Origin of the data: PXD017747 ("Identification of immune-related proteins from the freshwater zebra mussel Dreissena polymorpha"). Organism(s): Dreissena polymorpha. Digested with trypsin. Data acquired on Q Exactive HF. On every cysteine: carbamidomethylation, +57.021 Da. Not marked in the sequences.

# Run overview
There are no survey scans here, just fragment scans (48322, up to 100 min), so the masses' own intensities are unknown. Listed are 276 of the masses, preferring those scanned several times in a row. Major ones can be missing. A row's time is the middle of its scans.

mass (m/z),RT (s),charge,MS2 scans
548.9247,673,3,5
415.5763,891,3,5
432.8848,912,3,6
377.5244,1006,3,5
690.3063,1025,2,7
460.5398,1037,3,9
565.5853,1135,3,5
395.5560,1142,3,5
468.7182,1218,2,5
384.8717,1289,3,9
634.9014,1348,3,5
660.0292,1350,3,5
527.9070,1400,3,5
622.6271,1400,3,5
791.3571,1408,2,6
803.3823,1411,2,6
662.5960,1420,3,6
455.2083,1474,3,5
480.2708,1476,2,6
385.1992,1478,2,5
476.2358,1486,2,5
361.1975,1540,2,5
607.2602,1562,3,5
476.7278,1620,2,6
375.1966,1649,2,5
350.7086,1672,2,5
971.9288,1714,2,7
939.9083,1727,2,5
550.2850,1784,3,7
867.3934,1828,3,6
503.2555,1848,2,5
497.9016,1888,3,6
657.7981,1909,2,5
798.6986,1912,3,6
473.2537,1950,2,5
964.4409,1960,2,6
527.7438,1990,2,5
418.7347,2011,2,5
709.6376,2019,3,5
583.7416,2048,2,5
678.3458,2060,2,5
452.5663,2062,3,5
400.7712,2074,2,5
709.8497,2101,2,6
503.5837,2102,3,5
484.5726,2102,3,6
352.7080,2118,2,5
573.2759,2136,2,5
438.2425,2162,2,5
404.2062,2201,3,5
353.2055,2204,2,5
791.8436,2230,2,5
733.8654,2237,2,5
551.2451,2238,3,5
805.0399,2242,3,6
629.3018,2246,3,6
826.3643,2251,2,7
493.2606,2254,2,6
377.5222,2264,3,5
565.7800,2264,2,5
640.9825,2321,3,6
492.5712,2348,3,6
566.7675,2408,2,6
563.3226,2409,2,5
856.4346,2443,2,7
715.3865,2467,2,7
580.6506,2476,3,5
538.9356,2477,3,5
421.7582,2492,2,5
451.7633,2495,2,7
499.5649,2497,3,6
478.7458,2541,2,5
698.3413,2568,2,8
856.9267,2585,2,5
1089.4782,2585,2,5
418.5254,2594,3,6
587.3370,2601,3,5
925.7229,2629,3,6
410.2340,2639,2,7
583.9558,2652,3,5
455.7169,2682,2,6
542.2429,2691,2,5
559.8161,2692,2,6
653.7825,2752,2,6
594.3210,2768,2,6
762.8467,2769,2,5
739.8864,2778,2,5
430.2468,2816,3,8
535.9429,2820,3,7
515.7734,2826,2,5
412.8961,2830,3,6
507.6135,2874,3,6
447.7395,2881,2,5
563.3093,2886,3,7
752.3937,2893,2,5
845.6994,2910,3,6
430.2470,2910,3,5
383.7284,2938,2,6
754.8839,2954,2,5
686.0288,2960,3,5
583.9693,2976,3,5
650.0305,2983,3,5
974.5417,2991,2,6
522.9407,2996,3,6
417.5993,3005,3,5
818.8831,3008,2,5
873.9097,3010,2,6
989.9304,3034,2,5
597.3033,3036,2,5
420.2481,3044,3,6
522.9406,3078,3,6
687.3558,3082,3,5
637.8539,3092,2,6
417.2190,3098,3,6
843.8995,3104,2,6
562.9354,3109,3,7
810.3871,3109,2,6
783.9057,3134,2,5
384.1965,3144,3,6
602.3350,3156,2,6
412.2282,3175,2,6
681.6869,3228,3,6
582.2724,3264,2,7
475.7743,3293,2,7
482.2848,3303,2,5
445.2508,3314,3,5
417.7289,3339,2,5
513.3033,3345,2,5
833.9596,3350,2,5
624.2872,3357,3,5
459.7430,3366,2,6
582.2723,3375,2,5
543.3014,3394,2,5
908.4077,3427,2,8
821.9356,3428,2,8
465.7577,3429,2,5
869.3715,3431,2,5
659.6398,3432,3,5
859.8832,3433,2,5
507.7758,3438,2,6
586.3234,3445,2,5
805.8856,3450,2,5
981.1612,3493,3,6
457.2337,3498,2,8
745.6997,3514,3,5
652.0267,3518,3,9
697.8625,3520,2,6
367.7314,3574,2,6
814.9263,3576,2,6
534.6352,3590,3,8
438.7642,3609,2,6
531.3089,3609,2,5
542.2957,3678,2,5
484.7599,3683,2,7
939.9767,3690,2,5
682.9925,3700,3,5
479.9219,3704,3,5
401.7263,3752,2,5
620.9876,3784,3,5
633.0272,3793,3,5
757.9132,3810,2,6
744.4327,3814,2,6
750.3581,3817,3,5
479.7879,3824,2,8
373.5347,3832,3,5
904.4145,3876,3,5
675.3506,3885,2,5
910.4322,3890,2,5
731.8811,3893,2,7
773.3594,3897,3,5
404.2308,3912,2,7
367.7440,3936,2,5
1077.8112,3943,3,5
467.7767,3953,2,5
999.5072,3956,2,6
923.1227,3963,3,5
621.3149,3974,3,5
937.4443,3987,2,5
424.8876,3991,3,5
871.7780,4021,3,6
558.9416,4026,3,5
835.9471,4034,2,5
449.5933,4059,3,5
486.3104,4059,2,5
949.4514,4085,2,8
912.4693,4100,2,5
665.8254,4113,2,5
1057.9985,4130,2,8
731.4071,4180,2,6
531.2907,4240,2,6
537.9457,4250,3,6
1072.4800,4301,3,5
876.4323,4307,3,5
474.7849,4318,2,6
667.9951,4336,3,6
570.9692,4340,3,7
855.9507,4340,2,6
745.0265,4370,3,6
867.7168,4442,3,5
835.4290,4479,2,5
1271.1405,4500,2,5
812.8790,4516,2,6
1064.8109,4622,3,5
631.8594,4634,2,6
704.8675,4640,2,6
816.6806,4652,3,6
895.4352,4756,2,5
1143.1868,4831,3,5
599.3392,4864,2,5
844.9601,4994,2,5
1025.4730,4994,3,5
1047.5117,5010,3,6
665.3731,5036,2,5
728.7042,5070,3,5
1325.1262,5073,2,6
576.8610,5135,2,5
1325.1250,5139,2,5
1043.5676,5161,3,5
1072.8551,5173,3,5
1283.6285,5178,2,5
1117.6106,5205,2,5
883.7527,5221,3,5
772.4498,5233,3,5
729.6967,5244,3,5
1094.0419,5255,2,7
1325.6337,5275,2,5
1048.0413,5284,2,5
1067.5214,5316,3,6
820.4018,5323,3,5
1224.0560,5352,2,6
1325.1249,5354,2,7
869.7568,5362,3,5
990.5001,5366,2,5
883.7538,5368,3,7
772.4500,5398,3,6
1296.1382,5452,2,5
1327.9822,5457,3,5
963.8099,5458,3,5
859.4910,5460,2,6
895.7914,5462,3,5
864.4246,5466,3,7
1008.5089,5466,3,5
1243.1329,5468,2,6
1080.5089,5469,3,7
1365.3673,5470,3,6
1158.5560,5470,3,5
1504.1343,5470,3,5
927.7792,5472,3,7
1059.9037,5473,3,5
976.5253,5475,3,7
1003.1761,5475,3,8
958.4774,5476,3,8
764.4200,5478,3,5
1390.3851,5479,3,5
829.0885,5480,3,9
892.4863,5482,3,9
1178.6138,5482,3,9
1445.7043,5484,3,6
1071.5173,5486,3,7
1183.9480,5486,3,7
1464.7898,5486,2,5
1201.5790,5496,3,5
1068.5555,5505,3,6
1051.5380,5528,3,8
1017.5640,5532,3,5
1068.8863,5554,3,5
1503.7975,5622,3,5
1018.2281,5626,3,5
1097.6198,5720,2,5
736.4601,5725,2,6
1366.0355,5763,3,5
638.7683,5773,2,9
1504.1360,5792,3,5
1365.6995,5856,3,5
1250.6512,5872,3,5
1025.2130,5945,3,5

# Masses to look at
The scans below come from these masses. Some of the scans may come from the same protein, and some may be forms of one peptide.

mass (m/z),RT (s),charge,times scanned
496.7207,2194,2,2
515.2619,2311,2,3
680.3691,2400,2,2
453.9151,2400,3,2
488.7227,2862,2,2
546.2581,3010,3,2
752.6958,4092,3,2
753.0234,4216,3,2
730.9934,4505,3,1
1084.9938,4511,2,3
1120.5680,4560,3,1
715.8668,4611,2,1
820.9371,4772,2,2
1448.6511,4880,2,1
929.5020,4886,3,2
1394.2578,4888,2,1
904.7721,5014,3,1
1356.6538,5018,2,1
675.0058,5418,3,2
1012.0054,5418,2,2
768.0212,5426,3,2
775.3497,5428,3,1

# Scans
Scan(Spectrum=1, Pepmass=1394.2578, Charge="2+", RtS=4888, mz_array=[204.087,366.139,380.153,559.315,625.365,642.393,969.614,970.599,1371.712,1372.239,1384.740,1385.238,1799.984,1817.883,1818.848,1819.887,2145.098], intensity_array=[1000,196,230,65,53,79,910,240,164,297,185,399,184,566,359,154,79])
Identified fragments: 642.393 y(6); 969.614 y(9) +LTL; 1799.984 y(17); 1371.712 b(13); 1817.883 b(17); 2145.098 b(20) +LTL; 625.365 y(6)-NH3; 1384.740 parent-H2O++; 1385.238 parent-NH3++
Best match: NQPSFSGIRPSVTMTVDLTLPVSALR at M+1, 60%

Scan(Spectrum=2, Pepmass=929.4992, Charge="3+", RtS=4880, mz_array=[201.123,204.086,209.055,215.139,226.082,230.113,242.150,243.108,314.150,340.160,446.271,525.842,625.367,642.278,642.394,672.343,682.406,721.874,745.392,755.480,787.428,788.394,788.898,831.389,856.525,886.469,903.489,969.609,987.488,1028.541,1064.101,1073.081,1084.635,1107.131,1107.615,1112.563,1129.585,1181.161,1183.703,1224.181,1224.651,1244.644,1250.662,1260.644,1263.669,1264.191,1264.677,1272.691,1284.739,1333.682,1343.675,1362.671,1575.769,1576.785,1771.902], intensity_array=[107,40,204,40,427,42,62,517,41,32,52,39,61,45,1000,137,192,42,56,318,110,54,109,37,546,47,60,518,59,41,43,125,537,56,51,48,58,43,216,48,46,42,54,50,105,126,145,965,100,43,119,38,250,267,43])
Identified fragments: 446.271 y(4); 642.394 y(6) +PV; 755.480 y(7) +L; 856.525 y(8) +T; 969.609 y(9) +L; 1084.635 y(10) +D; 1183.703 y(11) +V; 1284.739 y(12) +T; 1107.131 y(21)++; 1224.181 y(23)++ +SF; 1272.691 y(24)++ +P; 243.108 b(2) +NQ; 340.160 b(3) +P; 831.389 b(8); 987.488 b(9) +R; 625.367 y(6)-NH3; 1263.669 y(24)-H2O++; 1264.191 y(24)-NH3++; 226.082 b(2)-NH3; 1112.563 b(21)-H2O++; 201.123 internal VT; 215.139 internal LT
Best match: NQPSFSGIRPSVTMTVDLTLPVSALR, 99%

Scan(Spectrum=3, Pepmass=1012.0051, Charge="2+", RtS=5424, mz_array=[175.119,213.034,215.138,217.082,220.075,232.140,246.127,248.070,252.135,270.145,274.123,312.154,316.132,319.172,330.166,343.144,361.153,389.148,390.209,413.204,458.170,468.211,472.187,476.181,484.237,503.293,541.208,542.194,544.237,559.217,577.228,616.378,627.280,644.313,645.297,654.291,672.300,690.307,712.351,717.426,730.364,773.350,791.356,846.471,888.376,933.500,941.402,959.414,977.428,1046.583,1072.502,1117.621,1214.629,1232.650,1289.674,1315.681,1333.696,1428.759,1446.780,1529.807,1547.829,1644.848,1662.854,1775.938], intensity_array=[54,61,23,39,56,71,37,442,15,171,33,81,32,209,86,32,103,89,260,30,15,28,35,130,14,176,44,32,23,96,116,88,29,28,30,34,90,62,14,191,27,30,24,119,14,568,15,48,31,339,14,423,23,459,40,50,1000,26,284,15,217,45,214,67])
Identified fragments: 175.119 y(1) +R; 232.140 y(2) +G; 319.172 y(3) +S; 390.209 y(4) +A; 503.293 y(5) +L; 616.378 y(6) +L; 717.426 y(7) +T; 846.471 y(8) +E; 933.500 y(9) +S; 1046.583 y(10) +L; 1117.621 y(11) +A; 1232.650 y(12) +D; 1333.696 y(13) +T; 1446.780 y(14) +L; 1547.829 y(15) +T; 1662.854 y(16) +D; 1775.938 y(17) +L; 248.070 b(2) +SC; 361.153 b(3) +L; 476.181 b(4) +D; 577.228 b(5) +T; 690.307 b(6) +L; 791.356 b(7) +T; 977.428 b(9) +DA; 1214.629 y(12)-H2O; 1315.681 y(13)-H2O; 1428.759 y(14)-H2O; 1529.807 y(15)-H2O; 1644.848 y(16)-H2O; 343.144 b(3)-H2O; 458.170 b(4)-H2O; 559.217 b(5)-H2O; 672.300 b(6)-H2O; 773.350 b(7)-H2O; 888.376 b(8)-H2O; 959.414 b(9)-H2O; 1072.502 b(10)-H2O; 220.075 a(2); 215.138 internal TL; 217.082 internal DT; 246.127 internal CL-CO; 274.123 internal CL; 312.154 internal LDT-H2O; 330.166 internal LDT; 389.148 internal CLD
Best match: SCLDTLTDALSETLLASGR, 99%

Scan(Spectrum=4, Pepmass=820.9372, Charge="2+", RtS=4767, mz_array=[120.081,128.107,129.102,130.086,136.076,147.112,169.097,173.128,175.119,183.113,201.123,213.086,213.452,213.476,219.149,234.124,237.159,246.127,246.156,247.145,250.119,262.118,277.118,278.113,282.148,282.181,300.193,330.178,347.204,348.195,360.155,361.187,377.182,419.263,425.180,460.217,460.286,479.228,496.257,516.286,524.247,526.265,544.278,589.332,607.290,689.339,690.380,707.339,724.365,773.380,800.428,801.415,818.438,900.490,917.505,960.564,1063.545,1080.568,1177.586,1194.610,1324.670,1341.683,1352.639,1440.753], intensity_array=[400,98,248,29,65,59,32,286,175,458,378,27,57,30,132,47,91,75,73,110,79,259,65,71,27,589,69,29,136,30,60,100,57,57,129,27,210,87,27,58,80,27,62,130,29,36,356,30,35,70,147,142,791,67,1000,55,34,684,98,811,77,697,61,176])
Identified fragments: 175.119 y(1) +R; 246.156 y(2) +A; 347.204 y(3) +T; 460.286 y(4) +L; 589.332 y(5) +E; 690.380 y(6) +T; 818.438 y(7) +Q; 917.505 y(8) +V; 1080.568 y(9) +Y; 1194.610 y(10) +N; 1341.683 y(11) +F; 1440.753 y(12) +V; 201.123 b(2) +VT; 300.193 b(3) +V; 724.365 b(6) +FNY; 330.178 y(3)-NH3; 800.428 y(7)-H2O; 801.415 y(7)-NH3; 900.490 y(8)-NH3; 1063.545 y(9)-NH3; 1177.586 y(10)-NH3; 183.113 b(2)-H2O; 282.181 b(3)-H2O; 544.278 b(5)-NH3; 707.339 b(6)-NH3; 173.128 a(2); 219.149 internal VF-CO; 234.124 internal FN-CO; 247.145 internal VF; 250.119 internal NY-CO; 262.118 internal FN; 278.113 internal NY; 361.187 internal VFN; 377.182 internal NYV; 425.180 internal FNY; 524.247 internal VFNY; 120.081 imm. F; 136.076 imm. Y
Best match: VTVFNYVQTELTAR, 99%

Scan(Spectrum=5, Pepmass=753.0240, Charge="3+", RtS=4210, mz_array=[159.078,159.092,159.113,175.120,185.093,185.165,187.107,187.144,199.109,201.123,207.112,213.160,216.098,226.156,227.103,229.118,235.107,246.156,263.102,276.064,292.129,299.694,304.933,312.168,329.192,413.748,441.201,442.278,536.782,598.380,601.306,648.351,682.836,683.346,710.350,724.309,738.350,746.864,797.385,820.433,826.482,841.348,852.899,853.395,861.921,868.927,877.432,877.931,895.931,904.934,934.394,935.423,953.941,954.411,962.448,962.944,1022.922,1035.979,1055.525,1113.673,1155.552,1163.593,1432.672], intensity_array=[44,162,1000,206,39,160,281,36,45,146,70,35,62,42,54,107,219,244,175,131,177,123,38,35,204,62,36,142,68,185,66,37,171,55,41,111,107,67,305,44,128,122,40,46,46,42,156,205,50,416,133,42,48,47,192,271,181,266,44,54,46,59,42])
Identified fragments: 175.120 y(1) +R; 329.192 y(3) +PG; 442.278 y(4) +L; 598.380 y(5) +R; 299.694 y(5)++; 826.482 y(7) +ID; 413.748 y(7)++; 536.782 y(9)++ +MD; 601.306 y(10)++ +Q(deam); 682.836 y(11)++ +Y; 746.864 y(12)++ +Q; 797.385 y(13)++ +T; 904.934 y(15)++ +SQ; 962.448 y(16)++ +D; 1035.979 y(17)++ +F; 187.107 b(2) +SV; 312.168 y(3)-NH3; 1055.525 y(9)-NH3; 738.350 y(12)-NH3++; 852.899 y(14)-NH3++; 895.931 y(15)-H2O++; 953.941 y(16)-NH3++; 159.113 a(2); 201.123 internal DI-CO; 216.098 internal SQ; 229.118 internal DI; 235.107 internal FD-CO; 263.102 internal FD; 292.129 internal QY; 853.395 y(14)-NH3++ isotope; 962.944 y(16)++ isotope
Best match: SVFDSQTQYQ(deam)MDIDRLPGR, 98%

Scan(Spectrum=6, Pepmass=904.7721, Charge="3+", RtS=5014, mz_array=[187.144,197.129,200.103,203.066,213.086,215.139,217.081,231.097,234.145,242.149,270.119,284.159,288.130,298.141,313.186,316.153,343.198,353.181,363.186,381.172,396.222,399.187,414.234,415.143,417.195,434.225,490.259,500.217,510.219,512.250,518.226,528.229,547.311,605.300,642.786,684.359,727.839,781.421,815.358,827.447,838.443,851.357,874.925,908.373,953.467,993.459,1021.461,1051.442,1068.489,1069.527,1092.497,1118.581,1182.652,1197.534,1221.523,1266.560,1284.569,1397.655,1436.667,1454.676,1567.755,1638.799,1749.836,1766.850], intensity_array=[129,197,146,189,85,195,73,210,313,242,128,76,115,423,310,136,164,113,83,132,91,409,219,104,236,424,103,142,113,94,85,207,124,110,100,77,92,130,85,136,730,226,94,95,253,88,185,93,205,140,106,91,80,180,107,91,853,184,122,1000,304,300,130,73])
Identified fragments: 234.145 y(2) +SK; 363.186 y(3) +E; 434.225 y(4) +A; 547.311 y(5) +I; 684.359 y(6) +H; 781.421 y(7) +P; 838.443 y(8) +G; 953.467 y(9) +D; 1068.489 y(10) +D; 1197.534 y(11) +E; 1284.569 y(12) +S; 642.786 y(12)++; 1397.655 y(13) +I; 1454.676 y(14) +G; 727.839 y(14)++; 1567.755 y(15) +I; 1638.799 y(16) +A; 1766.850 y(17) +Q; 203.066 b(2) +DS; 316.153 b(3) +I; 417.195 b(4) +T; 1266.560 y(12)-H2O; 1436.667 y(14)-H2O; 1749.836 y(17)-NH3; 874.925 y(17)-H2O++; 298.141 b(3)-H2O; 399.187 b(4)-H2O; 528.229 b(5)-H2O; 815.358 b(7)-H2O; 187.144 internal IT-CO; 197.129 internal IT-H2O; 200.103 internal QA; 213.086 internal TE-H2O; 215.139 internal IT; 217.081 internal SE; 231.097 internal TE; 242.149 internal IQ; 313.186 internal IQA; 343.198 internal TIQ; 414.234 internal TIQA; 518.226 internal TEWT
Best match: DSITEWTIQAIGISEDDGPHIAESK, 99%

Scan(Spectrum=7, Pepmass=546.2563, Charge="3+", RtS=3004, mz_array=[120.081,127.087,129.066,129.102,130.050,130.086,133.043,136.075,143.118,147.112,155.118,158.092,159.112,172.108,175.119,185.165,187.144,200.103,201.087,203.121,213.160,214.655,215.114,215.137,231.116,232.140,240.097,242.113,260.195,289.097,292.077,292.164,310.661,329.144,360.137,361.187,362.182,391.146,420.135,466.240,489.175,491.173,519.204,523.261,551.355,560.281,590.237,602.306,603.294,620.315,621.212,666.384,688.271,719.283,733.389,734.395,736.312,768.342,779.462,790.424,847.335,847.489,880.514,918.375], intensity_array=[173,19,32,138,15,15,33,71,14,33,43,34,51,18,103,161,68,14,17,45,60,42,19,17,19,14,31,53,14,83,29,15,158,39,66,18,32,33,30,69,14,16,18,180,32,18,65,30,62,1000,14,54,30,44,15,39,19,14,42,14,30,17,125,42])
Identified fragments: 175.119 y(1) +R; 232.140 y(2) +G; 466.240 y(4) +SF; 523.261 y(5) +G; 620.315 y(6) +P; 310.661 y(6)++; 790.424 y(8) +AV; 231.116 b(2) +VM; 391.146 b(3) +C; 519.204 b(4) +Q; 590.237 b(5) +A; 719.283 b(6) +E; 847.335 b(7) +Q; 918.375 b(8) +A; 158.092 y(1)-NH3; 215.114 y(2)-NH3; 362.182 y(3)-NH3; 602.306 y(6)-H2O; 603.294 y(6)-NH3; 203.121 a(2); 172.108 internal QA-CO; 200.103 internal QA; 201.087 internal AE; 242.113 internal PGS; 289.097 internal CQ; 292.077 internal MC; 329.144 internal QAE; 420.135 internal MCQ; 489.175 internal CQAE; 491.173 internal MCQA; 120.081 imm. F; 133.043 imm. C(cam)
Best match: VMCQAEQAVPGSFGR, 99%

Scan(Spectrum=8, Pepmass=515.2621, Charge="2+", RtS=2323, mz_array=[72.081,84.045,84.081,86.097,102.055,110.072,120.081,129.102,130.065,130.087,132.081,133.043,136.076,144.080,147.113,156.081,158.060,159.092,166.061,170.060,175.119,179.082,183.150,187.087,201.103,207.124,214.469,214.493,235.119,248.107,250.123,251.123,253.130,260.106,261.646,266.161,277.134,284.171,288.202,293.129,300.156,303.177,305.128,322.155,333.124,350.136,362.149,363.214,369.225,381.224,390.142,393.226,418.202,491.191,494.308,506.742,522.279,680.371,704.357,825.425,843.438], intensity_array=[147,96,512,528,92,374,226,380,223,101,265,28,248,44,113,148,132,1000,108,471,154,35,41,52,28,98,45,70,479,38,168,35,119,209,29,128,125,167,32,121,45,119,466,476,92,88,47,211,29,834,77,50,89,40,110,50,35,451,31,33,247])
Identified fragments: 147.113 y(1) +K; 284.171 y(2) +H; 381.224 y(3) +P; 494.308 y(4) +L; 680.371 y(6) +GE; 843.438 y(7) +Y; 129.102 y(1)-H2O; 130.087 y(1)-NH3; 266.161 y(2)-H2O; 363.214 y(3)-H2O; 303.177 y(5)-H2O++; 825.425 y(7)-H2O; 322.155 a(2); 506.742 parent-NH3++; 207.124 internal PH-CO; 235.119 internal PH; 300.156 internal GEL; 350.136 internal YGE; 84.045 imm. E-H2O; 84.081 imm. K-NH3; 86.097 imm. L/I; 102.055 imm. E; 110.072 imm. H; 136.076 imm. Y; 159.092 imm. W
Best match: WYGELPHK, 99%

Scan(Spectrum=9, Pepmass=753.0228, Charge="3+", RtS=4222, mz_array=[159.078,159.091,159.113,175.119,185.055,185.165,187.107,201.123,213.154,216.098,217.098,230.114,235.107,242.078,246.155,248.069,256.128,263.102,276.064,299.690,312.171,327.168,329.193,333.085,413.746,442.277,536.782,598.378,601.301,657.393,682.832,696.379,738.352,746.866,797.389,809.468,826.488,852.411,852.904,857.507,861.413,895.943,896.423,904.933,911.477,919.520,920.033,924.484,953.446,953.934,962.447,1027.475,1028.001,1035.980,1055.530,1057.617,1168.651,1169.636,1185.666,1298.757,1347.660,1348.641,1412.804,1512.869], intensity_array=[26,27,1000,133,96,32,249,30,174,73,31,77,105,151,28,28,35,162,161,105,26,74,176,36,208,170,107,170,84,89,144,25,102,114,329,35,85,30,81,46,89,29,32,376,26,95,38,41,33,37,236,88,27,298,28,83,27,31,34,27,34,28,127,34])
The same precursor as scan 5 and at about the same time. Recurring here: scan 5's y(9)++, y(10)++, y(11)++, y(12)++, y(13)++, y(15)++, y(16)++ and y(17)++.
Identified fragments: 175.119 y(1) +R; 329.193 y(3) +PG; 442.277 y(4) +L; 598.378 y(5) +R; 299.690 y(5)++; 826.488 y(7) +ID; 413.746 y(7)++; 536.782 y(9)++ +MD; 601.301 y(10)++ +Q(deam); 682.832 y(11)++ +Y; 746.866 y(12)++ +Q; 797.389 y(13)++ +T; 861.413 y(14)++ +Q; 904.933 y(15)++ +S; 962.447 y(16)++ +D; 1035.980 y(17)++ +F; 187.107 b(2) +SV; 696.379 y(6)-NH3; 809.468 y(7)-NH3; 924.484 y(8)-NH3; 1055.530 y(9)-NH3; 738.352 y(12)-NH3++; 852.411 y(14)-H2O++; 852.904 y(14)-NH3++; 896.423 y(15)-NH3++; 953.446 y(16)-H2O++; 953.934 y(16)-NH3++; 1027.475 y(17)-NH3++; 159.113 a(2); 216.098 internal SQ; 230.114 internal QT; 235.107 internal FD-CO; 263.102 internal FD
Best match: SVFDSQTQYQ(deam)MDIDRLPGR, 99%

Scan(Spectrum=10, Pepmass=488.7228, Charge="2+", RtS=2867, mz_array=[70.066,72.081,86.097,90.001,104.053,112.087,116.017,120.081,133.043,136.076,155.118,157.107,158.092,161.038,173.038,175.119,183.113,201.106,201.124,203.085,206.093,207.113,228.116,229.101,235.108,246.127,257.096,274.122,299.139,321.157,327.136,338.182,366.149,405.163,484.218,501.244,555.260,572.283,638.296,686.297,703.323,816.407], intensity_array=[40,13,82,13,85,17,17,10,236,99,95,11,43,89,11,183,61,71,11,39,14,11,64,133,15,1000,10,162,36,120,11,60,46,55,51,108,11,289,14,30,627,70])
Identified fragments: 175.119 y(1) +R; 338.182 y(2) +Y; 501.244 y(3) +Y; 572.283 y(4) +A; 703.323 y(5) +M; 816.407 y(6) +L; 274.122 b(2) +CL; 405.163 b(3) +M; 157.107 y(1)-H2O; 158.092 y(1)-NH3; 321.157 y(2)-NH3; 484.218 y(3)-NH3; 555.260 y(4)-NH3; 686.297 y(5)-NH3; 133.043 a(1); 246.127 a(2); 203.085 internal MA; 207.113 internal AY-CO; 235.108 internal AY; 299.139 internal YY-CO; 327.136 internal YY; 366.149 internal MAY; 86.097 imm. L/I; 104.053 imm. M; 112.087 imm. R-NH3; 136.076 imm. Y
Best match: CLMAYYR, 99%

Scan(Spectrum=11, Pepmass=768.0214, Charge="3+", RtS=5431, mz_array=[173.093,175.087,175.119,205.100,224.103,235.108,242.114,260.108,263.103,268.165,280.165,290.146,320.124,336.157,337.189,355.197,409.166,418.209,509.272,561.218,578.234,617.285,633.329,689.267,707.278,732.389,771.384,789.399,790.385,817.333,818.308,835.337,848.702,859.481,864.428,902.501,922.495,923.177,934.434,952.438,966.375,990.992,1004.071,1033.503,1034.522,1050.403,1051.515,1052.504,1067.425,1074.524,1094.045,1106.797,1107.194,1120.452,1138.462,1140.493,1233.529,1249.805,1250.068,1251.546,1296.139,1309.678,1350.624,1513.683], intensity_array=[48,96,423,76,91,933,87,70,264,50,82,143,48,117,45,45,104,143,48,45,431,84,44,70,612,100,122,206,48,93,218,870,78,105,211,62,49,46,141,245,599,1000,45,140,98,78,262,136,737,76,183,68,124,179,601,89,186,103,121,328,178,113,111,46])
Identified fragments: 175.119 y(1) +R; 290.146 y(2) +D; 418.209 y(3) +Q; 578.234 y(4) +C; 707.278 y(5) +E; 835.337 y(6) +Q; 966.375 y(7) +M; 1067.425 y(8) +T; 1138.462 y(9) +A; 1251.546 y(10) +L; 1350.624 y(11) +V; 1513.683 y(12) +Y; 263.103 b(2) +DF; 320.124 b(3) +G; 952.438 b(9); 1051.515 b(10) +V; 689.267 y(5)-H2O; 817.333 y(6)-H2O; 818.308 y(6)-NH3; 409.166 y(6)-H2O++; 1050.403 y(8)-NH3; 1120.452 y(9)-H2O; 1233.529 y(10)-H2O; 934.434 b(9)-H2O; 1033.503 b(10)-H2O; 235.108 a(2); 173.093 internal TA; 224.103 internal GPS-H2O; 242.114 internal GPS; 260.108 internal MQ; 336.157 internal TAY; 355.197 internal GPSL
Best match: DFGPSLTAYVLATMQECQDR, 99%

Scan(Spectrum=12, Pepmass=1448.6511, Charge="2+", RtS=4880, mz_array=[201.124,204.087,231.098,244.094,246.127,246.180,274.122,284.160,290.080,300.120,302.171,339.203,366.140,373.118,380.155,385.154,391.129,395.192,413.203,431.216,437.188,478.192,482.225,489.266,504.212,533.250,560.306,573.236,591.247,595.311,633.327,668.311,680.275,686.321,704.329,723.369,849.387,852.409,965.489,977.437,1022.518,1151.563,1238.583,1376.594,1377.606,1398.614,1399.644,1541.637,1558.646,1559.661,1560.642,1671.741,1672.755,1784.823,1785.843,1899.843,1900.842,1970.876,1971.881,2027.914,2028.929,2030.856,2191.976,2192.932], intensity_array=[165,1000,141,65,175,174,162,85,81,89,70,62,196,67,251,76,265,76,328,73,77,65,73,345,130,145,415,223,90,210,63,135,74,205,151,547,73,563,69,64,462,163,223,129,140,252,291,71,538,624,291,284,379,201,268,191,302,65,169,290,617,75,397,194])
Identified fragments: 246.180 y(2) +VK; 489.266 y(4) +NE; 560.306 y(5) +A; 723.369 y(6) +Y; 852.409 y(7) +E; 965.489 y(8) +I; 1022.518 y(9) +G; 1151.563 y(10) +E; 1238.583 y(11) +S; 1398.614 y(12) +C; 1558.646 y(13) +C; 1671.741 y(14) +L; 1784.823 y(15) +L; 1899.843 y(16) +D; 1970.876 y(17) +A; 2027.914 y(18) +G; 201.124 b(2) +SL; 302.171 b(3) +T; 431.216 b(4) +E; 591.247 b(5) +C; 704.329 b(6) +L; 1541.637 y(13)-NH3; 284.160 b(3)-H2O; 413.203 b(4)-H2O; 573.236 b(5)-H2O; 686.321 b(6)-H2O; 849.387 b(7)-H2O; 977.437 b(9)-H2O; 231.098 internal TE; 244.094 internal NE; 246.127 internal CL-CO; 274.122 internal CL; 290.080 internal EC; 373.118 internal TEC-H2O; 391.129 internal TEC; 437.188 internal CLY; 478.192 internal EYAN; 504.212 internal LTEC; 1559.661 y(13) isotope; 1672.755 y(14) isotope; 1900.842 y(16) isotope; 1971.881 y(17) isotope; 2028.929 y(18) isotope
Best match: SLTECLYGADLLCCSEGIEYANEVK at M+2, 99%

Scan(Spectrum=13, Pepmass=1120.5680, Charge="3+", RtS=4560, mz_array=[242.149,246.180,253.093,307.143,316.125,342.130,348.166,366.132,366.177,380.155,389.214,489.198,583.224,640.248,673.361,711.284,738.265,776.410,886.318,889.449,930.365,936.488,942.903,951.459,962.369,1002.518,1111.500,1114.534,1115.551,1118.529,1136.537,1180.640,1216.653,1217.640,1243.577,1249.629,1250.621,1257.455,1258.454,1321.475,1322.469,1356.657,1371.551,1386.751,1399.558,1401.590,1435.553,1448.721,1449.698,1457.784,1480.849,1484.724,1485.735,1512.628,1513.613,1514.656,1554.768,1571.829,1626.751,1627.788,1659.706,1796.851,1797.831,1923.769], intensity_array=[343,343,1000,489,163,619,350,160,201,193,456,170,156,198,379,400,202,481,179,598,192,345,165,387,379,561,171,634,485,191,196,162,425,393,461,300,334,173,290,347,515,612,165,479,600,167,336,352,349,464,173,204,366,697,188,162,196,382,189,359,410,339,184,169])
Identified fragments: 246.180 y(2) +VK; 776.410 y(7); 1180.640 y(11); 1626.751 y(15); 1796.851 y(17) +GI; 1136.537 b(9); 1249.629 b(10) +I; 1448.721 b(12) +QA; 1118.529 b(9)-H2O; 1250.621 b(10) isotope
Best match: FRDSITEWTIQAIGISEDDGPHIAESKDVK at M+2, 90%

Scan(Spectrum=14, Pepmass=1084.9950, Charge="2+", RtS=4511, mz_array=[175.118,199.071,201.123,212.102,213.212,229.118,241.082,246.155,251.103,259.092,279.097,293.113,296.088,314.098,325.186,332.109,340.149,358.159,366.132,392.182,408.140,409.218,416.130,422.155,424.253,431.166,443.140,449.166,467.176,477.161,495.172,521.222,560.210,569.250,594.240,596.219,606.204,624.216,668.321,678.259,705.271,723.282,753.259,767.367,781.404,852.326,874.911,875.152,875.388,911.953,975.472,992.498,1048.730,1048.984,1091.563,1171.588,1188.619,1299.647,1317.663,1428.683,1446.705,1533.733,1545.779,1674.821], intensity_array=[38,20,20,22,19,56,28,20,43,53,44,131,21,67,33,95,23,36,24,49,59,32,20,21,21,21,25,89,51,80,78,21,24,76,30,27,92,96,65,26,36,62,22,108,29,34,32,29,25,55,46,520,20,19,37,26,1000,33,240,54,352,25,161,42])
Identified fragments: 175.118 y(1) +R; 246.155 y(2) +A; 409.218 y(3) +Y; 569.250 y(4) +C; 668.321 y(5) +V; 781.404 y(6) +I; 992.498 y(8) +PN; 1091.563 y(9) +V; 1188.619 y(10) +P; 1317.663 y(11) +E; 1446.705 y(12) +E; 1545.779 y(13) +V; 1674.821 y(14) +E; 332.109 b(3) +ESD; 495.172 b(4) +Y; 624.216 b(5) +E; 723.282 b(6) +V; 852.326 b(7) +E; 975.472 y(8)-NH3; 1171.588 y(10)-NH3; 1299.647 y(11)-H2O; 1428.683 y(12)-H2O; 199.071 b(2)-H2O; 314.098 b(3)-H2O; 477.161 b(4)-H2O; 606.204 b(5)-H2O; 705.271 b(6)-H2O; 467.176 a(4); 596.219 a(5); 201.123 internal EV-CO; 212.102 internal PN; 229.118 internal EV; 241.082 internal EE-H2O; 251.103 internal DY-CO; 259.092 internal EE; 279.097 internal DY; 293.113 internal YE; 325.186 internal PNI; 340.149 internal EVE-H2O; 358.159 internal EVE; 366.132 internal SDY; 392.182 internal YEV; 408.140 internal DYE; 424.253 internal VPNI; 521.222 internal YEVE
Best match: ESDYEVEEPVPNIVCYAR, 99%

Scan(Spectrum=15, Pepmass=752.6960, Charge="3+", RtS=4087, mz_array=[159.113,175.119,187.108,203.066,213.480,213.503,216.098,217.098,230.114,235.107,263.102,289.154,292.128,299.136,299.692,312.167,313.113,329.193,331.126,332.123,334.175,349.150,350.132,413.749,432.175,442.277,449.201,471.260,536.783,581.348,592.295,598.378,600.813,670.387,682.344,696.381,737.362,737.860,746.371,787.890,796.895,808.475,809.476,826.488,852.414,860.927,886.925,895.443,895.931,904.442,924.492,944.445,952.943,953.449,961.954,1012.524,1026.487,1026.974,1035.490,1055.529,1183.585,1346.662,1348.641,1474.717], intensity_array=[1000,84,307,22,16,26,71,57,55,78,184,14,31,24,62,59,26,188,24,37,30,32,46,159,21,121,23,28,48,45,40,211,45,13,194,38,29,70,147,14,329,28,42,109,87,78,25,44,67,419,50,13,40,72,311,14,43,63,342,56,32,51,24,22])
Against scan 9, this peptide measures about 0.98 Da lighter. The peaks in common include scan 9's y(1), y(3), y(4), y(5), y(5)++, y(7), y(7)++ and y(9)++. Moved by the same mass, divided by the ion's charge: that scan's y(10)++ to 600.813, y(11)++ to 682.344, y(12)++ to 746.371, y(13)++ to 796.895, y(14)++ to 860.927.
Identified fragments: 175.119 y(1) +R; 329.193 y(3) +PG; 442.277 y(4) +L; 598.378 y(5) +R; 299.692 y(5)++; 826.488 y(7) +ID; 413.749 y(7)++; 471.260 y(8)++ +D; 536.783 y(9)++ +M; 600.813 y(10)++ +Q; 682.344 y(11)++ +Y; 746.371 y(12)++ +Q; 796.895 y(13)++ +T; 860.927 y(14)++ +Q; 904.442 y(15)++ +S; 961.954 y(16)++ +D; 1035.490 y(17)++ +F; 187.108 b(2) +SV; 334.175 b(3) +F; 449.201 b(4) +D; 312.167 y(3)-NH3; 581.348 y(5)-NH3; 696.381 y(6)-NH3; 808.475 y(7)-H2O; 924.492 y(8)-NH3; 1055.529 y(9)-NH3; 1183.585 y(10)-NH3; 592.295 y(10)-NH3++; 1346.662 y(11)-NH3; 1474.717 y(12)-NH3; 737.362 y(12)-H2O++; 737.860 y(12)-NH3++; 787.890 y(13)-H2O++; 852.414 y(14)-NH3++; 895.443 y(15)-H2O++; 895.931 y(15)-NH3++; 952.943 y(16)-H2O++; 953.449 y(16)-NH3++; 1026.487 y(17)-H2O++; 1026.974 y(17)-NH3++; 159.113 a(2); 203.066 internal DS; 216.098 internal SQ; 230.114 internal QT; 235.107 internal FD-CO; 263.102 internal FD; 292.128 internal QY; 313.113 internal DSQ-H2O; 331.126 internal DSQ; 332.123 internal FDS-H2O; 350.132 internal FDS; 432.175 internal DSQT
Best match: SVFDSQTQYQMDIDRLPGR, 99%

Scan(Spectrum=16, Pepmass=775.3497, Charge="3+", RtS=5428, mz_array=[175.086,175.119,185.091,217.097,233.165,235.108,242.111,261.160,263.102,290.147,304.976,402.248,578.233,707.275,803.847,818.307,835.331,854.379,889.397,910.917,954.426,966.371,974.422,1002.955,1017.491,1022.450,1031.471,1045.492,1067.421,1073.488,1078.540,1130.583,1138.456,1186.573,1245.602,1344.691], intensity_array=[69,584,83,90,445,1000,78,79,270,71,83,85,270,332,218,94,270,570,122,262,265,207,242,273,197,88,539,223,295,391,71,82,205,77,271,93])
Identified fragments: nothing assigned
Best match: unassigned

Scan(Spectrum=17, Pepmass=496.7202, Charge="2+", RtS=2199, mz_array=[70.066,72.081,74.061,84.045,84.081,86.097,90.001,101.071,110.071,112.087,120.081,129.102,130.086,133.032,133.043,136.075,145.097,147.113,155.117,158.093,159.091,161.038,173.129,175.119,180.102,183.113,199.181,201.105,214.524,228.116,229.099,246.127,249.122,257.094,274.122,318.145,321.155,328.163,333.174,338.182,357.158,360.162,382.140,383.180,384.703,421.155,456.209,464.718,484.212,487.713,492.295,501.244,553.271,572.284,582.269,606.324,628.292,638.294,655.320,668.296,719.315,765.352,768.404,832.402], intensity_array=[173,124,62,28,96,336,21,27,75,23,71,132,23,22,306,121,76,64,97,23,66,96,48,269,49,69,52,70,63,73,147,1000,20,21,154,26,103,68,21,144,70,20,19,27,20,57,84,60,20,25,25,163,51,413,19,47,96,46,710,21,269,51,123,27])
Compared with scan 10, this peptide measures about 15.99 Da heavier. Shared peaks include scan 10's b(2), y(1), y(2), y(3) and y(4). Moved by the same mass: that scan's b(3) to 421.155, y(5) to 719.315, y(6) to 832.402.
Identified fragments: 175.119 y(1) +R; 338.182 y(2) +Y; 501.244 y(3) +Y; 572.284 y(4) +A; 719.315 y(5) +M(ox); 360.162 y(5)++; 832.402 y(6) +L; 274.122 b(2) +CL; 421.155 b(3) +M(ox); 158.093 y(1)-NH3; 321.155 y(2)-NH3; 655.320 y(5)-CH4SO; 328.163 y(5)-CH4SO++; 768.404 y(6)-CH4SO; 357.158 b(3)-CH4SO; 133.043 a(1); 246.127 a(2); 464.718 parent-CH4SO++; 487.713 parent-H2O++; 382.140 internal M(ox)AY; 86.097 imm. L/I; 112.087 imm. R-NH3; 136.075 imm. Y
Best match: CLM(ox)AYYR, 99%

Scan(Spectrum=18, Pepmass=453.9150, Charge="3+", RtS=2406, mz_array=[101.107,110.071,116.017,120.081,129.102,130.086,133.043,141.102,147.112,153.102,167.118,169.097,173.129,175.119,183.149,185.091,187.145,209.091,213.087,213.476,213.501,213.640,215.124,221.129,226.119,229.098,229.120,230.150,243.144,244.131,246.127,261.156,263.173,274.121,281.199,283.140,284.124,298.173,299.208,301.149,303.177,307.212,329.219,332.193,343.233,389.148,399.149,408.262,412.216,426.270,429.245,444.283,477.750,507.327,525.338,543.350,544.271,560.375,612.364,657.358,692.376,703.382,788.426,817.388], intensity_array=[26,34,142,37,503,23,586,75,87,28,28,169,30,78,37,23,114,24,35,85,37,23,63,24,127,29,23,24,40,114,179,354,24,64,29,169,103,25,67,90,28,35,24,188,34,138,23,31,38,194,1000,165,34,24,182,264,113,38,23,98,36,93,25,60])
Identified fragments: 147.112 y(1) +K; 261.156 y(2) +N; 332.193 y(3) +A; 429.245 y(4) +P; 215.124 y(4)++; 544.271 y(5) +D; 657.358 y(6) +L; 817.388 y(7) +C; 230.150 b(2) +KT; 343.233 b(3) +I; 444.283 b(4) +T; 543.350 b(5) +V; 703.382 b(6) +C; 129.102 y(1)-H2O; 130.086 y(1)-NH3; 243.144 y(2)-H2O; 244.131 y(2)-NH3; 412.216 y(4)-NH3; 426.270 b(4)-H2O; 213.640 b(4)-H2O++; 525.338 b(5)-H2O; 263.173 b(5)-H2O++; 101.107 a(1); 141.102 internal PA-CO; 169.097 internal PA; 185.091 internal DP-CO; 213.087 internal DP; 229.120 internal LD; 246.127 internal CL-CO; 274.121 internal CL; 283.140 internal PAN; 284.124 internal DPA; 389.148 internal CLD; 133.043 imm. C(cam)
Best match: KTITVCLDPANK, 99%

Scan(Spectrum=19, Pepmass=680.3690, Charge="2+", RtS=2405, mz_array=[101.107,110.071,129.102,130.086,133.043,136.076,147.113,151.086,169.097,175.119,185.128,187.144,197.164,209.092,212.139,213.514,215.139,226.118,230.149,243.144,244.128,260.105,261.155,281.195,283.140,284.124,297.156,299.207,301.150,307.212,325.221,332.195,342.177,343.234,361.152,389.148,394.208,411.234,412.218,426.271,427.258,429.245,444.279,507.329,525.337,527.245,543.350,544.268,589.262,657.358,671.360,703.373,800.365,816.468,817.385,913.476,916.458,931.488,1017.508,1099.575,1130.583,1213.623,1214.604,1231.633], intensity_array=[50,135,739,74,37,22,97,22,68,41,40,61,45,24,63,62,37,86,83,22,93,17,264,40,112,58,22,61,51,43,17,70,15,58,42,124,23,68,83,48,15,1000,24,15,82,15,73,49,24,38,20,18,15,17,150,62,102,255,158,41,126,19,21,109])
The same neutral mass as scan 18, in a different charge state and at about the same time. Shared peaks include scan 18's b(6), y(1), y(2), y(3), y(4), y(5), y(6) and y(7).
Identified fragments: 147.113 y(1) +K; 261.155 y(2) +N; 332.195 y(3) +A; 429.245 y(4) +P; 544.268 y(5) +D; 657.358 y(6) +L; 817.385 y(7) +C; 916.458 y(8) +V; 1017.508 y(9) +T; 1130.583 y(10) +I; 1231.633 y(11) +T; 230.149 b(2) +KT; 343.234 b(3) +I; 444.279 b(4) +T; 543.350 b(5) +V; 703.373 b(6) +C; 816.468 b(7) +L; 931.488 b(8) +D; 1099.575 b(10) +PA; 1213.623 b(11) +N; 129.102 y(1)-H2O; 130.086 y(1)-NH3; 243.144 y(2)-H2O; 244.128 y(2)-NH3; 411.234 y(4)-H2O; 412.218 y(4)-NH3; 527.245 y(5)-NH3; 800.365 y(7)-NH3; 1214.604 y(11)-NH3; 212.139 b(2)-H2O; 325.221 b(3)-H2O; 426.271 b(4)-H2O; 427.258 b(4)-NH3; 525.337 b(5)-H2O; 913.476 b(8)-H2O; 101.107 a(1); 671.360 parent-H2O++; 169.097 internal PA; 187.144 internal TI-CO; 215.139 internal TI; 260.105 internal VC; 283.140 internal PAN; 284.124 internal DPA; 361.152 internal TVC; 389.148 internal CLD; 133.043 imm. C(cam)
Best match: KTITVCLDPANK, 99%

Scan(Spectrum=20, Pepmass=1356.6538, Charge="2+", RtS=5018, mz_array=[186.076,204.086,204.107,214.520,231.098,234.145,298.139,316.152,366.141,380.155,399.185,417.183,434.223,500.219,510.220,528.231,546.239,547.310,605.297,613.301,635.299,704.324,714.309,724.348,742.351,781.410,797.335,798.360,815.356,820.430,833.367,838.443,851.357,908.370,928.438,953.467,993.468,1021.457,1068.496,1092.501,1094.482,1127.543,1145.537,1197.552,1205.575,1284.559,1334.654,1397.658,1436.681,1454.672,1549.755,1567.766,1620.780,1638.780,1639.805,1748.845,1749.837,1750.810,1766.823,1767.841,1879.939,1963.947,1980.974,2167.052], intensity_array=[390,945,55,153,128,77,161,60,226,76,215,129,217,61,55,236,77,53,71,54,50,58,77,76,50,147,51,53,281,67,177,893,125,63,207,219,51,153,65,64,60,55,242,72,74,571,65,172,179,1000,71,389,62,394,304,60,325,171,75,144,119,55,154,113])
Same neutral mass as scan 6, at another charge and at about the same time. Recurring here: scan 6's y(10), y(11), y(12), y(13), y(14), y(15), y(16) and y(17).
Identified fragments: 234.145 y(2) +SK; 434.223 y(4) +AE; 547.310 y(5) +I; 781.410 y(7) +PH; 838.443 y(8) +G; 953.467 y(9) +D; 1068.496 y(10) +D; 1197.552 y(11) +E; 1284.559 y(12) +S; 1397.658 y(13) +I; 1454.672 y(14) +G; 1567.766 y(15) +I; 1638.780 y(16) +A; 1766.823 y(17) +Q; 1879.939 y(18) +I; 1980.974 y(19) +T; 2167.052 y(20) +W; 316.152 b(3) +DSI; 546.239 b(5) +TE; 833.367 b(7) +WT; 1145.537 b(10) +IQA; 820.430 y(8)-H2O; 1436.681 y(14)-H2O; 1549.755 y(15)-H2O; 1620.780 y(16)-H2O; 1748.845 y(17)-H2O; 1749.837 y(17)-NH3; 1963.947 y(19)-NH3; 298.139 b(3)-H2O; 399.185 b(4)-H2O; 528.231 b(5)-H2O; 714.309 b(6)-H2O; 815.356 b(7)-H2O; 928.438 b(8)-H2O; 1127.543 b(10)-H2O; 231.098 internal TE; 1767.841 y(17) isotope
Best match: DSITEWTIQAIGISEDDGPHIAESK, 99%

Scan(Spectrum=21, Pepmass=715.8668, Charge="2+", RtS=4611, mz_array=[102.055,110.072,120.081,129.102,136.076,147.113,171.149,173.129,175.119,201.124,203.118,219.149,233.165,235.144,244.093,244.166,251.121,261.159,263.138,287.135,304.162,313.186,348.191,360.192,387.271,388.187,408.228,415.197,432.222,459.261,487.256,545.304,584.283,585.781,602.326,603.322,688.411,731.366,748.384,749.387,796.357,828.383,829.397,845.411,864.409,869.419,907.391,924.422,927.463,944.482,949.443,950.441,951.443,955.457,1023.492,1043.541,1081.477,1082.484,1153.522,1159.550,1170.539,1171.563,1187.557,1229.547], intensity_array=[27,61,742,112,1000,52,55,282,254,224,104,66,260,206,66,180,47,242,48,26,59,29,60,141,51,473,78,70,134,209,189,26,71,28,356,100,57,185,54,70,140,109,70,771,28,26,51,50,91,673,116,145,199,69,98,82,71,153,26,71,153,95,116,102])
Identified fragments: 175.119 y(1) +R; 304.162 y(2) +E; 432.222 y(3) +Q; 545.304 y(4) +I; 602.326 y(5) +G; 731.366 y(6) +E; 845.411 y(7) +N; 944.482 y(8) +V; 1043.541 y(9) +V; 388.187 b(3) +(pyro)-QLY; 487.256 b(4) +V; 287.135 y(2)-NH3; 415.197 y(3)-NH3; 828.383 y(7)-NH3; 360.192 a(3); 459.261 a(4); 235.144 internal YV-CO; 244.093 internal NE; 263.138 internal YV; 313.186 internal VVN; 102.055 imm. E; 136.076 imm. Y
Best match: (pyro)-QLYVVNEGIQER, 99%

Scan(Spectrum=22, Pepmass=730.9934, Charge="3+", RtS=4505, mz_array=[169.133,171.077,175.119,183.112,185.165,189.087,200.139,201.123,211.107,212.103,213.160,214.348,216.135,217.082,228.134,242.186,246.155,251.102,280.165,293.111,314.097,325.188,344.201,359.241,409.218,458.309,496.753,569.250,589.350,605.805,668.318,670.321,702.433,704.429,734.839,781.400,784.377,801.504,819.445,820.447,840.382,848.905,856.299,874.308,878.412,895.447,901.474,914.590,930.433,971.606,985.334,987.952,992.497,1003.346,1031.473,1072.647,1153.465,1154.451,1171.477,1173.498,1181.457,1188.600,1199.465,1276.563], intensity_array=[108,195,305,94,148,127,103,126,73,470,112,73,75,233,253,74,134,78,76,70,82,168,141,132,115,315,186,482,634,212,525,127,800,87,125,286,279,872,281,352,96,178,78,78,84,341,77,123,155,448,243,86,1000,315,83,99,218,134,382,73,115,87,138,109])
Relative to scan 14, the neutral mass is about 21.98 Da heavier. Shared peaks include scan 14's y(1), y(2), y(3), y(4), y(5), y(6), y(8) and y(10).
Identified fragments: 175.119 y(1) +R; 246.155 y(2) +A; 409.218 y(3) +Y; 569.250 y(4) +C; 668.318 y(5) +V; 781.400 y(6) +I; 895.447 y(7) +N; 992.497 y(8) +P; 496.753 y(8)++; 1188.600 y(10) +PV; 670.321 y(11)++ +E(na); 734.839 y(12)++ +E; 784.377 y(13)++ +V; 848.905 y(14)++ +E; 930.433 y(15)++ +Y; 987.952 y(16)++ +D; 1031.473 y(17)++ +S; 217.082 b(2) +ES; 1003.346 b(8); 1199.465 b(10) +PV; 878.412 y(7)-NH3; 840.382 y(14)-NH3++; 314.097 b(3)-H2O; 985.334 b(8)-H2O; 1181.457 b(10)-H2O; 189.087 a(2); 1171.477 a(10); 185.165 internal IV-CO; 200.139 internal NI-CO; 212.103 internal PN; 213.160 internal IV; 228.134 internal NI; 293.111 internal YE; 325.188 internal PNI
Best match: ESDYEVEEPVPNIVCYAR, carrying a sodium ion in place of a proton (+21.982 Da) at an undetermined site, 90%

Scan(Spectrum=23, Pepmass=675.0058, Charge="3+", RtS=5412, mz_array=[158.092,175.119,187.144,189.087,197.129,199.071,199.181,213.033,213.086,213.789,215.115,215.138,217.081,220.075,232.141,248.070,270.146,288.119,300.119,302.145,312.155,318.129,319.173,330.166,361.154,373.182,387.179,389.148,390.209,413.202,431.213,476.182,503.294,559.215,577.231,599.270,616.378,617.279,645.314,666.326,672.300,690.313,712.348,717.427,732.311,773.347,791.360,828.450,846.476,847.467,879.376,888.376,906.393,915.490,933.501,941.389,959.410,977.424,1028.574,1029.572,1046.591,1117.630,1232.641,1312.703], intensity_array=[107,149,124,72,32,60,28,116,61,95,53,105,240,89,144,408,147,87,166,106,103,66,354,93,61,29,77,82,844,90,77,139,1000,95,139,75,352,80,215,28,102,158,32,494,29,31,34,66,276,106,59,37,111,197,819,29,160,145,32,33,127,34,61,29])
The same neutral mass as scan 3, at another charge and at about the same time. Shared peaks include scan 3's y(5), y(6), y(7), y(8), y(9), y(10), y(11) and y(12).
Identified fragments: 175.119 y(1) +R; 232.141 y(2) +G; 319.173 y(3) +S; 390.209 y(4) +A; 503.294 y(5) +L; 616.378 y(6) +L; 717.427 y(7) +T; 846.476 y(8) +E; 933.501 y(9) +S; 1046.591 y(10) +L; 1117.630 y(11) +A; 1232.641 y(12) +D; 248.070 b(2) +SC; 361.154 b(3) +L; 476.182 b(4) +D; 577.231 b(5) +T; 690.313 b(6) +L; 791.360 b(7) +T; 906.393 b(8) +D; 977.424 b(9) +A; 158.092 y(1)-NH3; 215.115 y(2)-NH3; 302.145 y(3)-NH3; 373.182 y(4)-NH3; 828.450 y(8)-H2O; 915.490 y(9)-H2O; 1028.574 y(10)-H2O; 1029.572 y(10)-NH3; 559.215 b(5)-H2O; 672.300 b(6)-H2O; 773.347 b(7)-H2O; 888.376 b(8)-H2O; 959.410 b(9)-H2O; 220.075 a(2); 187.144 internal TL-CO; 189.087 internal DT-CO; 197.129 internal TL-H2O; 199.071 internal DT-H2O; 215.138 internal TL; 217.081 internal DT; 288.119 internal TDA; 300.119 internal SET-H2O; 312.155 internal LDT-H2O; 318.129 internal SET; 330.166 internal LDT; 389.148 internal CLD; 431.213 internal DTLT
Best match: SCLDTLTDALSETLLASGR, 99%

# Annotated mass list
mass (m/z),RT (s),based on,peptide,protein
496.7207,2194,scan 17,CLM(ox)AYYR,NTR domain-containing protein (A0A9D4E2J1)
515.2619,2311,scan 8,WYGELPHK,NTR domain-containing protein (A0A9D4E2J1)
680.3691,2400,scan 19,KTITVCLDPANK,NTR domain-containing protein (A0A9D4E2J1)
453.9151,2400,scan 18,KTITVCLDPANK,NTR domain-containing protein (A0A9D4E2J1)
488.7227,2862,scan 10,CLMAYYR,NTR domain-containing protein (A0A9D4E2J1)
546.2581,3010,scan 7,VMCQAEQAVPGSFGR,NTR domain-containing protein (A0A9D4E2J1)
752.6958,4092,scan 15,SVFDSQTQYQMDIDRLPGR,NTR domain-containing protein (A0A9D4E2J1)
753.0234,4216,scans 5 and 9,SVFDSQTQYQ(deam)MDIDRLPGR,NTR domain-containing protein (A0A9D4E2J1)
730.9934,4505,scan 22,"ESDYEVEEPVPNIVCYAR and a sodium ion in place of a proton (+21.982 Da), position not fixed by the fragments",NTR domain-containing protein (A0A9D4E2J1)
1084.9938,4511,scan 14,ESDYEVEEPVPNIVCYAR,NTR domain-containing protein (A0A9D4E2J1)
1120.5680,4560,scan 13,FRDSITEWTIQAIGISEDDGPHIAESKDVK at M+2,NTR domain-containing protein (A0A9D4E2J1)
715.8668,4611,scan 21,(pyro)-QLYVVNEGIQER,NTR domain-containing protein (A0A9D4E2J1)
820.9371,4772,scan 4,VTVFNYVQTELTAR,NTR domain-containing protein (A0A9D4E2J1)
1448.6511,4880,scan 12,SLTECLYGADLLCCSEGIEYANEVK at M+2,NTR domain-containing protein (A0A9D4E2J1)
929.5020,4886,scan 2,NQPSFSGIRPSVTMTVDLTLPVSALR,NTR domain-containing protein (A0A9D4E2J1)
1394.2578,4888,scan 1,NQPSFSGIRPSVTMTVDLTLPVSALR at M+1 (uncertain),"NTR domain-containing protein (A0A9D4E2J1), if the peptide is right"
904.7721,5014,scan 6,DSITEWTIQAIGISEDDGPHIAESK,NTR domain-containing protein (A0A9D4E2J1)
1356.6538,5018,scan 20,DSITEWTIQAIGISEDDGPHIAESK,NTR domain-containing protein (A0A9D4E2J1)
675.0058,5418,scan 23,SCLDTLTDALSETLLASGR,NTR domain-containing protein (A0A9D4E2J1)
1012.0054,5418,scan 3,SCLDTLTDALSETLLASGR,NTR domain-containing protein (A0A9D4E2J1)
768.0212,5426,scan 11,DFGPSLTAYVLATMQECQDR,NTR domain-containing protein (A0A9D4E2J1)
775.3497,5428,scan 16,not assigned,-

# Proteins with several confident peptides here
- Scans 2, 3, 4, 5, 6, 7, 8, 9, 10, 11, 12, 13, 14, 15, 17, 18, 19, 20, 21, 22 and 23: 14 peptides of NTR domain-containing protein (DPMN_172131, A0A9D4E2J1). These scans cover residues 667-691, 702-719, 726-778, 808-837, 862-875, 943-966, 979-1004, 1113-1127 and 1159-1178 of its 1747 residues. Scan 1 may belong here too.